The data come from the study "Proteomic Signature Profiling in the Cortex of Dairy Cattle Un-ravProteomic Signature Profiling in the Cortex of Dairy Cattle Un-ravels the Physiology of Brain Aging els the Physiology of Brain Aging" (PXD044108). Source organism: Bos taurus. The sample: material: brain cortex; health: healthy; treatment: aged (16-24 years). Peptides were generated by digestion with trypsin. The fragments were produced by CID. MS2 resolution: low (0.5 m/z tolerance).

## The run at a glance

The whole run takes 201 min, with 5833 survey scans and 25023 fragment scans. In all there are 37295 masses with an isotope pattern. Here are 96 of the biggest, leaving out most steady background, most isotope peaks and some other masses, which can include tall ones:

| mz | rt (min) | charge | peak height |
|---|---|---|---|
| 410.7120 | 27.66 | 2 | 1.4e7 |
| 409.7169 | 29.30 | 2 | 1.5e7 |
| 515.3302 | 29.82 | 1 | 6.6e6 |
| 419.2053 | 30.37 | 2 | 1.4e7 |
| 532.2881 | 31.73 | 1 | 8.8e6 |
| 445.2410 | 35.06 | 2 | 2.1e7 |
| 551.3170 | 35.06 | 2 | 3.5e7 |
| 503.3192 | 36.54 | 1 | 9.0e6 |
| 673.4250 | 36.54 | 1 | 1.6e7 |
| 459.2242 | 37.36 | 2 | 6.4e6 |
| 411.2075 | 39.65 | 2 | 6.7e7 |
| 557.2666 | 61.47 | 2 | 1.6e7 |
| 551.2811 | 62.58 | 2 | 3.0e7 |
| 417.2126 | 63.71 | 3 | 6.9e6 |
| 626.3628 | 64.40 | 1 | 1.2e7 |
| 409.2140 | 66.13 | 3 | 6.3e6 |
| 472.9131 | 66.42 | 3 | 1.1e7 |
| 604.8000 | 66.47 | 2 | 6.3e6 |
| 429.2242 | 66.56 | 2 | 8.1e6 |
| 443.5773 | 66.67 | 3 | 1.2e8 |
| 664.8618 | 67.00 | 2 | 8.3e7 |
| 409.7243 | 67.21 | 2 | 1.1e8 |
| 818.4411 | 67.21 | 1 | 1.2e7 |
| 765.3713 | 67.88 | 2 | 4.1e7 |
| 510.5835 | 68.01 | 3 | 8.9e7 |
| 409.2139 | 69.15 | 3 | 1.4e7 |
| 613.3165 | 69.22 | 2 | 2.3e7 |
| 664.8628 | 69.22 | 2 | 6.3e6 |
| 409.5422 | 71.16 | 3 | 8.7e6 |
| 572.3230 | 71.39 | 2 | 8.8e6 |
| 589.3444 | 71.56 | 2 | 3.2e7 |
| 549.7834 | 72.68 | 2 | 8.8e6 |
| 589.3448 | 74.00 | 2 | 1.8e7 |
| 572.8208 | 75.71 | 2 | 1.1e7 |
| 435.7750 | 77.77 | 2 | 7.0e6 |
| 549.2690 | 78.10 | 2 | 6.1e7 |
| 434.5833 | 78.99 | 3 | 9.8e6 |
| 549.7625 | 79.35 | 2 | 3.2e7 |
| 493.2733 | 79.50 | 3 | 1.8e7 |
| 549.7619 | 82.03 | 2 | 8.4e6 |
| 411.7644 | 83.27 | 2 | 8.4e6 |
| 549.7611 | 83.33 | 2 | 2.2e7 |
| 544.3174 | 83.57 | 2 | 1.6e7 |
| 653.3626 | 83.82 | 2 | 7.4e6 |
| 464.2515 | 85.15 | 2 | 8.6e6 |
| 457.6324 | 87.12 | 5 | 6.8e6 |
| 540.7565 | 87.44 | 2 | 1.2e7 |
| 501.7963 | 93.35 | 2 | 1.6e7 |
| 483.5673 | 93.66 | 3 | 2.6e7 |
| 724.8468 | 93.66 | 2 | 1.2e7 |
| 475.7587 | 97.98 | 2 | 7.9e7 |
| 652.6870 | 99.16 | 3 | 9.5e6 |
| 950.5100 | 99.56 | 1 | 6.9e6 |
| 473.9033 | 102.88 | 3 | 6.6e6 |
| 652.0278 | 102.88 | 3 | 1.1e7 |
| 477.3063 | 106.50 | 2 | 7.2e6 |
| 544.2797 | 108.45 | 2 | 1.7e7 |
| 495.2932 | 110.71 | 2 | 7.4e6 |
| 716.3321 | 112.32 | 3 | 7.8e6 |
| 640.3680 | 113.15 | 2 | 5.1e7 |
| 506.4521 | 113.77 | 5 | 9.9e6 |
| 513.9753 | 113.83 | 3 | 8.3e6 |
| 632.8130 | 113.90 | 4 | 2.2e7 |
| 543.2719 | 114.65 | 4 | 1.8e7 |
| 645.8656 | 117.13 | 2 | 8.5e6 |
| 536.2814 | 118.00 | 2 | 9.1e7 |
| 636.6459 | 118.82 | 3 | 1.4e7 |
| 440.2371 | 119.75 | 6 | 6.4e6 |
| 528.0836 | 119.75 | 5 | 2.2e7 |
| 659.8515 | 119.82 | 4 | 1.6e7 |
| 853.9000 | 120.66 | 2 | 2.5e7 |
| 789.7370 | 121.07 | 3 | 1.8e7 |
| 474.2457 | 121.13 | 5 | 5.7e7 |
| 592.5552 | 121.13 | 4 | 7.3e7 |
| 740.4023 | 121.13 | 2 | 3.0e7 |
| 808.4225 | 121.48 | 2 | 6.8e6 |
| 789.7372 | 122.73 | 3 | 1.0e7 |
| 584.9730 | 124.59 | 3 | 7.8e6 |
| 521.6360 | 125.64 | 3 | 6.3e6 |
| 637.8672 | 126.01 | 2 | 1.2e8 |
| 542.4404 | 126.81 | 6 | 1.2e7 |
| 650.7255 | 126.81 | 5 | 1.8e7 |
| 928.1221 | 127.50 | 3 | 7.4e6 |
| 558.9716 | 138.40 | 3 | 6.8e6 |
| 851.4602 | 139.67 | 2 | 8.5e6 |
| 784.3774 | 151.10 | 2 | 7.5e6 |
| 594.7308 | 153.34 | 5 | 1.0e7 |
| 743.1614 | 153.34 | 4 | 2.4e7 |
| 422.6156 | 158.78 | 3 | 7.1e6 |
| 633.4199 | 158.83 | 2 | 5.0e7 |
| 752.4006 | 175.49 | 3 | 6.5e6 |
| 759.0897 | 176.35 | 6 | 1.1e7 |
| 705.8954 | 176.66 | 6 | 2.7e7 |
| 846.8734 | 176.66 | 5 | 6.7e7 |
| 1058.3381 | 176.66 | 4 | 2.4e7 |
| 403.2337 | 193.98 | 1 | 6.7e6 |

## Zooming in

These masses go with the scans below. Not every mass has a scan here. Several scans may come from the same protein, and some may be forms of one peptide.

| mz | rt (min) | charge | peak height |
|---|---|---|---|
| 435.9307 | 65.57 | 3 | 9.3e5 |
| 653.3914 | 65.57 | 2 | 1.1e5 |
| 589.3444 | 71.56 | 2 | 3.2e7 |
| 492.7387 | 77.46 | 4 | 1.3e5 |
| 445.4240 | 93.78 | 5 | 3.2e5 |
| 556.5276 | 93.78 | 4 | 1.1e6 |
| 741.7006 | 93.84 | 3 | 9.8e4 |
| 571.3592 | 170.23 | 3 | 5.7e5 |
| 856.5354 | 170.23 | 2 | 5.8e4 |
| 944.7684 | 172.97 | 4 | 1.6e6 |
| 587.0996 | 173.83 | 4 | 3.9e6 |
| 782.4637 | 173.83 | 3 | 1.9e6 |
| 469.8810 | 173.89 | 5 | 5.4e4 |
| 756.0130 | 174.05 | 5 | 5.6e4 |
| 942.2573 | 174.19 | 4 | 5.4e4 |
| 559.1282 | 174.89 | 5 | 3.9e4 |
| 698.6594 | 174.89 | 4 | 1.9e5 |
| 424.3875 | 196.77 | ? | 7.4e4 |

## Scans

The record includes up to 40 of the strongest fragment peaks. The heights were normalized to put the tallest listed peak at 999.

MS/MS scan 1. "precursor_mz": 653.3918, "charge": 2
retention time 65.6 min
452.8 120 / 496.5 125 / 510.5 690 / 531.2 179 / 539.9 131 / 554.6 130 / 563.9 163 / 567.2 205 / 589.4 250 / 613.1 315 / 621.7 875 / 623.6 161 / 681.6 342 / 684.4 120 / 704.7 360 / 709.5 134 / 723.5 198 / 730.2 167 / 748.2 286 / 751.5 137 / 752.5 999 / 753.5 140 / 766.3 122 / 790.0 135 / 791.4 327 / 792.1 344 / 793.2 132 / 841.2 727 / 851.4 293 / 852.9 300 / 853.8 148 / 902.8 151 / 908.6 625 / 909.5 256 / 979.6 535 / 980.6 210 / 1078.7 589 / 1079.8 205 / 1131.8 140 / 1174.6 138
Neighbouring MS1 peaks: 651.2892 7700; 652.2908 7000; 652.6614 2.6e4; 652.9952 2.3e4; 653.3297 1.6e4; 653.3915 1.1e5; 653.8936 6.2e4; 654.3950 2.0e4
Peptide matches:
  KVVAGVANALAHR - confident, 99%
Annotated peaks:
- y4, 496.5
- y5, 567.2
- y6, 681.6
- y7, 752.5
- y8, 851.4
- y9, 908.6
- y10, 979.6
- y11, 1078.7
- y11(2+), 539.9
- y12(2+), 589.4
- b6, 554.6
- b12, 1131.8
- y7 M+1, 753.5
- y9 M+1, 909.5
- y10 M+1, 980.6
- y11 M+1, 1079.8

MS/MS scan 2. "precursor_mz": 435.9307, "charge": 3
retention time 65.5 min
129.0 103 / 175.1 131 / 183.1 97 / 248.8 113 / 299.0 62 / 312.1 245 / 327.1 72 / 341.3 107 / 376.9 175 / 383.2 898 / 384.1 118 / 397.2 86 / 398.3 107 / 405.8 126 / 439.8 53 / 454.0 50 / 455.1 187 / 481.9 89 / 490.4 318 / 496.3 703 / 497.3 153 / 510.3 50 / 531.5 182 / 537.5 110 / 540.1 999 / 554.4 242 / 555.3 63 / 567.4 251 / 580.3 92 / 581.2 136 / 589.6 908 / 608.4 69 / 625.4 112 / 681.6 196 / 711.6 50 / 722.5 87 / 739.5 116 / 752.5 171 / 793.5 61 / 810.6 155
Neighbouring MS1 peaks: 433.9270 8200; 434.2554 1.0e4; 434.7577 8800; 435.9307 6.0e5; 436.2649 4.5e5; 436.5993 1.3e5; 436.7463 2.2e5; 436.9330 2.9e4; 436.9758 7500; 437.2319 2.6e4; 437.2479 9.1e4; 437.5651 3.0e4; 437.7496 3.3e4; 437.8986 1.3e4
The same neutral mass as scan 1, at another charge and at about the same time. The peaks in common include scan 1's b6, y4, y5, y7, y11(2+) and y12(2+).
Peptide matches:
  KVVAGVANALAHR - confident, 99%
Annotated peaks:
- y1, 175.1
- y2, 312.1
- y3, 383.2
- y4, 496.3
- y4(2+), 248.8
- y5, 567.4
- y6(2+), 341.3
- y7, 752.5
- y7(2+), 376.9
- y9(2+), 455.1
- y10(2+), 490.4
- y11(2+), 540.1
- y12(2+), 589.6
- b4, 398.3
- b6, 554.4
- b7, 625.4
- b8, 739.5
- b9, 810.6
- b9(2+), 405.8
- b7-NH3, 608.4
- b9-NH3, 793.5
- y3 M+1, 384.1
- y4 M+1, 497.3
- b6 M+1, 555.3

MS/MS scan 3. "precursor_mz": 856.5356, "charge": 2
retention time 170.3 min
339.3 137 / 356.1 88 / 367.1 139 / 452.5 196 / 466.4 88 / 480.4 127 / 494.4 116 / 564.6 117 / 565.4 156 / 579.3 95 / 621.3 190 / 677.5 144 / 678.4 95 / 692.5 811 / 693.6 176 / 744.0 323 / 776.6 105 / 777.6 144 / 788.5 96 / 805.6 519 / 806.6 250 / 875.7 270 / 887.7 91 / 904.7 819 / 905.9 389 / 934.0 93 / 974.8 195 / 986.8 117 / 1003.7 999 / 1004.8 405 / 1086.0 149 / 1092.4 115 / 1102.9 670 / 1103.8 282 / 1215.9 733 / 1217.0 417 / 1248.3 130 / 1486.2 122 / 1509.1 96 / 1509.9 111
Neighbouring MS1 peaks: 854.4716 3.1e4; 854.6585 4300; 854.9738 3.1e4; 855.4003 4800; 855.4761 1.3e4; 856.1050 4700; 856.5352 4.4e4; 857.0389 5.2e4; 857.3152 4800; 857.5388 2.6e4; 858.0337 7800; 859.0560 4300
Peptide matches:
  LLGNVLVVVLARNFGK - confident, 99%
Annotated peaks:
- y5, 621.3
- y6, 692.5
- y7, 805.6
- y8, 904.7
- y9, 1003.7
- y10, 1102.9
- y11, 1215.9
- y14, 1486.2
- b14, 1509.1
- y7-NH3, 788.5
- y8-NH3, 887.7
- y9-NH3, 986.8
- b5-NH3, 480.4
- y6 M+1, 693.6
- y7 M+1, 806.6
- y8 M+1, 905.9
- y9 M+1, 1004.8
- y10 M+1, 1103.8
- y11 M+1, 1217.0
- b14 M+1, 1509.9

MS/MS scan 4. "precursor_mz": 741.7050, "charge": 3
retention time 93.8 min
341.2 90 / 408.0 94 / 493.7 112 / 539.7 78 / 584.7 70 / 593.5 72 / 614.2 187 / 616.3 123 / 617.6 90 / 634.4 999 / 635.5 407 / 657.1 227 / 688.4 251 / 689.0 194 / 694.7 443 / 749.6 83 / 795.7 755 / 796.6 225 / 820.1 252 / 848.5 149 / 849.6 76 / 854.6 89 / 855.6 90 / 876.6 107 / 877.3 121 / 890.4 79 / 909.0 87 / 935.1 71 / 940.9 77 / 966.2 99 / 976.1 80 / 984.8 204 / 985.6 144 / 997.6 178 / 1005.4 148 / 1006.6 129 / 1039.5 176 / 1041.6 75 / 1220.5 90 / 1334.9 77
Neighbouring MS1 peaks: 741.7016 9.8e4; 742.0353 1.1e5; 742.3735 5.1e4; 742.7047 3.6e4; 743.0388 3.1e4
Peptide matches:
  AALSELHC(cam)DKLHVDPENFK - confident, 99%
Annotated peaks:
- y5, 634.4
- y6, 749.6
- y7, 848.5
- y10(2+), 614.2
- y13(2+), 820.1
- y14(2+), 876.6
- y14(3+), 584.7
- y15(2+), 940.9
- y16(2+), 984.8
- y16(3+), 657.1
- y17(3+), 694.7
- b9, 997.6
- b12(2+), 688.4
- b14(2+), 795.7
- b18(2+), 1039.5
- y5-H2O, 616.3
- y5 M+1, 635.5
- y7 M+1, 849.6

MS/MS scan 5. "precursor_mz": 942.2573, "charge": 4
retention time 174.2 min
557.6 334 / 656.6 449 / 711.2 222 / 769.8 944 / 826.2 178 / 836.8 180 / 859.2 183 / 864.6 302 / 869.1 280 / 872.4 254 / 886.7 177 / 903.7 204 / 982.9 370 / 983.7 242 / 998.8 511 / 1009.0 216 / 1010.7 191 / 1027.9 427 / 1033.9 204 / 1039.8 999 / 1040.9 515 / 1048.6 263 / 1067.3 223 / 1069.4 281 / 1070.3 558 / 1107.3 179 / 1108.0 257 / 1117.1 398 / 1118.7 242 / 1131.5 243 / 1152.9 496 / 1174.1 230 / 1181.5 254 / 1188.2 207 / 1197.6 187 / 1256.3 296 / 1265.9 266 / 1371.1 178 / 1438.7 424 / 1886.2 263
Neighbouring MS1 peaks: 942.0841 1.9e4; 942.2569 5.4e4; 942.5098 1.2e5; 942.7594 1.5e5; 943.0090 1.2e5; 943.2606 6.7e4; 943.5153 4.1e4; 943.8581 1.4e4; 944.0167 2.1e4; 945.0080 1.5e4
Peptide matches:
  GTFAALSELHC(triox)DKLHVDPENFKLLGNVLVVVLAR - likely, 80%
  anything else - unlikely, 20%
Annotated peaks:
- y5, 557.6
- y6, 656.6
- y7, 769.8
- y8, 869.1
- y9, 982.9
- y10, 1039.8
- y11, 1152.9
- y12, 1265.9
- y18(2+), 998.8
- y19(2+), 1048.6
- y20(2+), 1117.1
- y25(2+), 1438.7
- y28(3+), 1069.4
- y29(3+), 1107.3
- b10, 1027.9
- b15(2+), 836.8
- b17, 1886.2
- b23(3+), 872.4
- y20-H2O(2+), 1108.0
- y10 M+1, 1040.9

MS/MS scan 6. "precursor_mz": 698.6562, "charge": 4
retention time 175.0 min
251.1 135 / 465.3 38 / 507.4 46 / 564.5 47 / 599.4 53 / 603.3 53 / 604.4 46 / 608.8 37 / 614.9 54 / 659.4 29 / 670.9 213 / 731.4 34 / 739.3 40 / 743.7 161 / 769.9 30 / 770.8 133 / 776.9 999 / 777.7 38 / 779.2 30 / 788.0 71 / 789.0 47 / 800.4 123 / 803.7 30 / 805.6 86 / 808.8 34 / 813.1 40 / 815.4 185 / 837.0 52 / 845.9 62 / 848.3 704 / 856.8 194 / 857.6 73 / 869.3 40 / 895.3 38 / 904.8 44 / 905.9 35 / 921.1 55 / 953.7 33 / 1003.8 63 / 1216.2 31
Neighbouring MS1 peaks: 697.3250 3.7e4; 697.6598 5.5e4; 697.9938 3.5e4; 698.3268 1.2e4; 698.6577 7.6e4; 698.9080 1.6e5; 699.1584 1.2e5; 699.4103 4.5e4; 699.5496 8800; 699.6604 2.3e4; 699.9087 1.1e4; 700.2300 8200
Peptide matches:
  LHVDPENFKLLGNVLVVVLARNFGK - confident, 99%
Annotated peaks:
- y8, 904.8
- y9, 1003.8
- y14(2+), 743.7
- y15(2+), 800.4
- y16(2+), 856.8
- y23(3+), 848.3
- b15(2+), 845.9
- b16(2+), 895.3
- y21-H2O(3+) or b21-H2O(3+), 770.8
- y21(3+) or b21(3+), 776.9
- y7 or b7, 805.6

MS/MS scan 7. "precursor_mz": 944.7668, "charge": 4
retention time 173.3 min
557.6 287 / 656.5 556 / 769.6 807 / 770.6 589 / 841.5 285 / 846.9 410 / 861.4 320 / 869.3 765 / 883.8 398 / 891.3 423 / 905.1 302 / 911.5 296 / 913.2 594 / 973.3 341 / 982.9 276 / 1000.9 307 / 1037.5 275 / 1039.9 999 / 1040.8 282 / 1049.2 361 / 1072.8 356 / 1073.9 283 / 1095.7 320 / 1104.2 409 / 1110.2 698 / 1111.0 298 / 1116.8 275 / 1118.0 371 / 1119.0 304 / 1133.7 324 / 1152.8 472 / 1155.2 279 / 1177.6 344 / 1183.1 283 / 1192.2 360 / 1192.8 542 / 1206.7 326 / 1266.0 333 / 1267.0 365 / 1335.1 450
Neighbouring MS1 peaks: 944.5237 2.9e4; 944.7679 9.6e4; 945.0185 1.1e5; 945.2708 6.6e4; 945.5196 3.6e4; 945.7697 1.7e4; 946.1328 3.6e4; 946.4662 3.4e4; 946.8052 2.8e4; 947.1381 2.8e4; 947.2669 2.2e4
Peptide matches:
  GTFAALSELHC(cam)DKLHVDPENFKLLGNVLVVVLAR via the M+1 peak - likely, 75%
  GTFAALSELHC(cam)DKLHVDPEN(deam)FKLLGNVLVVVLAR - unlikely, 5%
  anything else - unlikely, 20%
Either deamidation, or the instrument picked a heavier isotope.
Annotated peaks, assuming the first:
- y5, 557.6
- y6, 656.5
- y7, 769.6
- y11, 1152.8
- y12, 1266.0
- y20(2+), 1116.8
- y29(3+), 1110.2
- b20(2+), 1118.0
- b24(3+), 913.2
- b32(3+), 1177.6

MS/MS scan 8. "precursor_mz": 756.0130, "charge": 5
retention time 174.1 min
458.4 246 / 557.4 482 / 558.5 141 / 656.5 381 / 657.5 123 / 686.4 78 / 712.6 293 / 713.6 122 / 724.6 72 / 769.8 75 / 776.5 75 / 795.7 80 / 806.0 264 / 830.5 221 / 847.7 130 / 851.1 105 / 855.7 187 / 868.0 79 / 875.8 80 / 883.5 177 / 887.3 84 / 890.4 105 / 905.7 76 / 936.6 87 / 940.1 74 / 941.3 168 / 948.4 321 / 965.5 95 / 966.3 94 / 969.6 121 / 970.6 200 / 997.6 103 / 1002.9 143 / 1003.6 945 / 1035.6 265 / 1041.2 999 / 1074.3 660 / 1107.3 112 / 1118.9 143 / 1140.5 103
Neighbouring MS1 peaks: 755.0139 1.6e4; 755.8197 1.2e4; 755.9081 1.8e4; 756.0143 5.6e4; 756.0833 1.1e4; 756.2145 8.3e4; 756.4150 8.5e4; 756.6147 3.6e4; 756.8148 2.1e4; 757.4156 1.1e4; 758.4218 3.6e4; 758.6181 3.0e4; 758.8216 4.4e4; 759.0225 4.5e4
Peptide matches:
  GTFAALSELHC(cam)DKLHVDPENFKLLGNVLVVVLAR via the M+1 peak - unlikely, 20%
  GTFAALSELHC(cam)DKLHVDPEN(deam)FKLLGNVLVVVLAR - unlikely, 15%
  GTFAALSELHC(cam)DKLHVDPENFKLLGN(deam)VLVVVLAR - unlikely, 10%
  anything else - possible, 55%
Annotated peaks, assuming the first:
- y4, 458.4
- y5, 557.4
- y6, 656.5
- y7, 769.8
- y17(2+), 941.3
- b9, 890.4
- b17(2+), 948.4
- y5 M+1, 558.5
- y6 M+1, 657.5

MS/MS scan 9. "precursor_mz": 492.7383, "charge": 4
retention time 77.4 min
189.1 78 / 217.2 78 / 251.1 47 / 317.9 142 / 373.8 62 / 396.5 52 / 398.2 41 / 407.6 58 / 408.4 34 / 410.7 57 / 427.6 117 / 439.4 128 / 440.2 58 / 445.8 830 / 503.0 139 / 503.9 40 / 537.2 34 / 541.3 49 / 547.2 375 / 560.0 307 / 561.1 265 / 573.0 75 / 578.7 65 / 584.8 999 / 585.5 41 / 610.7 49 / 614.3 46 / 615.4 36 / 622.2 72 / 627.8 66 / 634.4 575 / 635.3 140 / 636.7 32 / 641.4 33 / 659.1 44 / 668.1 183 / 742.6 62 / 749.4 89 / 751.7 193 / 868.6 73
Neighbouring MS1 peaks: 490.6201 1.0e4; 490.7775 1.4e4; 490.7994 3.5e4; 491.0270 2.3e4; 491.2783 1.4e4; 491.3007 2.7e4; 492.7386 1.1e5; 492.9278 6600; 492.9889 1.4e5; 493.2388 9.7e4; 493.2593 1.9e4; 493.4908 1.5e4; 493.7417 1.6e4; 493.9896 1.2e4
Compared with scan 4, this peptide measures about 255.17 Da lighter. The peaks in common include scan 4's y5, y6 and y14(3+). Shifted by that mass, divided by the ion's charge: that scan's b14(2+) to 668.1 (b11(2+) here).
Peptide matches:
  SELHC(cam)DKLHVDPENFK - confident, 99%
Annotated peaks:
- y4, 537.2
- y5, 634.4
- y5(2+), 317.9
- y6, 749.4
- y12(2+), 751.7
- y13(3+), 547.2
- y14(3+), 584.8
- b2, 217.2
- b11(2+), 668.1
- b11(3+), 445.8
- a2, 189.1
- a4, 439.4
- y5 M+1, 635.3

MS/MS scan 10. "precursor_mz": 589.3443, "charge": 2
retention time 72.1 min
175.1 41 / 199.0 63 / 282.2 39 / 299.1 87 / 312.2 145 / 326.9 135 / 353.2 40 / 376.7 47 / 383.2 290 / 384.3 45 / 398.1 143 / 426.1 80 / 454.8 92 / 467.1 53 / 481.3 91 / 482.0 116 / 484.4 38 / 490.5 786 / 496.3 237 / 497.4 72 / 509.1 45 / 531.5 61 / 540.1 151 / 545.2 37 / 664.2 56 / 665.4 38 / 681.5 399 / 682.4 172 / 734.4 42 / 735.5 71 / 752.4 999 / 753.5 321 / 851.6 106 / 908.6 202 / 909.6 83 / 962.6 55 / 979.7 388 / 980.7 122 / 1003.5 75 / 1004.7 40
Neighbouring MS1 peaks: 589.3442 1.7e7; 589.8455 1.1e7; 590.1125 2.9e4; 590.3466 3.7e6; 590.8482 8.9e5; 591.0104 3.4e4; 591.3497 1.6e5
Compared with scan 1, the neutral mass is about 128.10 Da lighter. The peaks in common include scan 1's y4, y6, y7, y8, y9, y10 and y11(2+). Shifted by that mass: scan 1's b12 to 1003.5 (b11 here).
Peptide matches:
  VVAGVANALAHR - confident, 99%
Annotated peaks:
- y1, 175.1
- y2, 312.2
- y3, 383.2
- y4, 496.3
- y6, 681.5
- y7, 752.4
- y7(2+), 376.7
- y8, 851.6
- y9, 908.6
- y9(2+), 454.8
- y10, 979.7
- y10(2+), 490.5
- y11(2+), 540.1
- b2, 199.0
- b4, 326.9
- b11, 1003.5
- y7-H2O, 734.4
- y7-NH3, 735.5
- y10-NH3, 962.6
- a4, 299.1
- b5 or y8(2+), 426.1
- y3 M+1, 384.3
- y7 M+1, 753.5
- y9 M+1, 909.6
- y10 M+1, 980.7
- b11 M+1, 1004.7

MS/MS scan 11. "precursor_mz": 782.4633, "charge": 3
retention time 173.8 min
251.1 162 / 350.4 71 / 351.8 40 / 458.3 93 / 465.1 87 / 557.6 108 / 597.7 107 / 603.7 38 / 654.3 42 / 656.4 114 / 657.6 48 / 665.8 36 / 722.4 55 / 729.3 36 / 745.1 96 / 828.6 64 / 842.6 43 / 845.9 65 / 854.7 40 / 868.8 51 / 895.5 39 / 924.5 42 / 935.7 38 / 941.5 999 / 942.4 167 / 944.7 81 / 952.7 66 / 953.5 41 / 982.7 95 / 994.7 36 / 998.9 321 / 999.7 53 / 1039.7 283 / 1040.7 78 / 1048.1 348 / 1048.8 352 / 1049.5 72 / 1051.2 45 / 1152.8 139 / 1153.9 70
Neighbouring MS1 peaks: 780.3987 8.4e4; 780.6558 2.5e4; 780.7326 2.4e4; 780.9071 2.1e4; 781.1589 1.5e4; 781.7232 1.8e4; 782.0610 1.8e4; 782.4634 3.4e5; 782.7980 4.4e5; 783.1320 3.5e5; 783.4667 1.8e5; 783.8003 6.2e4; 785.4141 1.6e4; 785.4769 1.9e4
Peptide matches:
  LHVDPENFKLLGNVLVVVLAR - confident, 99%
Annotated peaks:
- y4, 458.3
- y5, 557.6
- y6, 656.4
- y8, 868.8
- y9, 982.7
- y10, 1039.7
- y11, 1152.8
- y17(2+), 941.5
- y18(2+), 998.9
- y19(2+), 1048.1
- y20(3+), 745.1
- b2, 251.1
- b3, 350.4
- b4, 465.1
- b10(2+), 597.7
- b17(2+), 944.7
- a8, 924.5
- y6 M+1, 657.6
- y10 M+1, 1040.7
- y11 M+1, 1153.9

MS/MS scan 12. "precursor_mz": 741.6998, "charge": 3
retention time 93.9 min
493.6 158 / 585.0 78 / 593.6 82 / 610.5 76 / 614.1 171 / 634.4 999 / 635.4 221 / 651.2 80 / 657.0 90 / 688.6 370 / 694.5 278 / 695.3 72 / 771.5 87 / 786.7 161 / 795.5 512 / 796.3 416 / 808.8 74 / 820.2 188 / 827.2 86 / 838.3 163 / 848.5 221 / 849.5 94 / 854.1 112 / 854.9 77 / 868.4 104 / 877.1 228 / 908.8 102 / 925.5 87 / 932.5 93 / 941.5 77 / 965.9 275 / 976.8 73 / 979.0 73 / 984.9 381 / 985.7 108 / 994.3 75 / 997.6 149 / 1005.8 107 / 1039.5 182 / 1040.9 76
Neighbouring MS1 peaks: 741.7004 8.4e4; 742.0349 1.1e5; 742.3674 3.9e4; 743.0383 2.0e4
The same precursor as scan 4 and at about the same time. Shared peaks include that scan's b14(2+), y5, y7, y10(2+), y13(2+), y14(3+), y16(2+) and y16(3+).
Peptide matches:
  AALSELHC(cam)DKLHVDPENFK - confident, 99%
Annotated peaks:
- y5, 634.4
- y7, 848.5
- y8(2+), 493.6
- y10(2+), 614.1
- y13(2+), 820.2
- y14(3+), 585.0
- y16(2+), 984.9
- y16(3+), 657.0
- y17(2+), 1040.9
- b9, 997.6
- b12(2+), 688.6
- b14(2+), 795.5
- b16(2+), 908.8
- b17(2+), 965.9
- b14-H2O(2+), 786.7
- a7 or y17(3+), 694.5
- y5 M+1, 635.4
- y7 M+1, 849.5

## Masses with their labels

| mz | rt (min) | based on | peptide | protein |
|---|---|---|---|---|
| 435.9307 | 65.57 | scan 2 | KVVAGVANALAHR | HBB (or a close relative) |
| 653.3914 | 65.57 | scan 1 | KVVAGVANALAHR | HBB (or a close relative) |
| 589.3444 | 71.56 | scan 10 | VVAGVANALAHR | HBB (or a close relative) |
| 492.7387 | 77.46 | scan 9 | SELHC(cam)DKLHVDPENFK | HBB (or a close relative) |
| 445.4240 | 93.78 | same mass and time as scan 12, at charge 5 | AALSELHC(cam)DKLHVDPENFK | HBB (or a close relative) |
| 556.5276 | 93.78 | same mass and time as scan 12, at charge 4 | AALSELHC(cam)DKLHVDPENFK | HBB (or a close relative) |
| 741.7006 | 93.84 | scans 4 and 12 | AALSELHC(cam)DKLHVDPENFK | HBB (or a close relative) |
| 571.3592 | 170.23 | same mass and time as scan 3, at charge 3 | LLGNVLVVVLARNFGK | HBB (or a close relative) |
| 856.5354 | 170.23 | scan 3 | LLGNVLVVVLARNFGK | HBB (or a close relative) |
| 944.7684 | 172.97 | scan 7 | GTFAALSELHC(cam)DKLHVDPENFKLLGNVLVVVLAR via the M+1 peak (uncertain) | HBB (or a close relative), if the peptide is right |
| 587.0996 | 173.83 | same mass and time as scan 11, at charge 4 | LHVDPENFKLLGNVLVVVLAR | HBB (or a close relative) |
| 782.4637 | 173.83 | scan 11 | LHVDPENFKLLGNVLVVVLAR | HBB (or a close relative) |
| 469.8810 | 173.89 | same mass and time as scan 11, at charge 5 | LHVDPENFKLLGNVLVVVLAR | HBB (or a close relative) |
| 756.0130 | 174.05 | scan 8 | GTFAALSELHC(cam)DKLHVDPENFKLLGNVLVVVLAR via the M+1 peak (only a guess) | HBB (or a close relative), if the peptide is right |
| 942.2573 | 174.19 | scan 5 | GTFAALSELHC(triox)DKLHVDPENFKLLGNVLVVVLAR (uncertain) | HBB (or a close relative), if the peptide is right |
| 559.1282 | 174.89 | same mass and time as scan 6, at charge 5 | LHVDPENFKLLGNVLVVVLARNFGK | HBB (or a close relative) |
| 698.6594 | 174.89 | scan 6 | LHVDPENFKLLGNVLVVVLARNFGK | HBB (or a close relative) |
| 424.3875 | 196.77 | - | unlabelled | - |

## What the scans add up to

- Scans 1, 2, 3, 4, 6, 9, 10, 11 and 12: 7 peptides of Hemoglobin subunit beta (HBB, P02070). These scans cover residues 85-119 and 131-143 of its 145 residues. Scans 5, 7 and 8 may belong here too.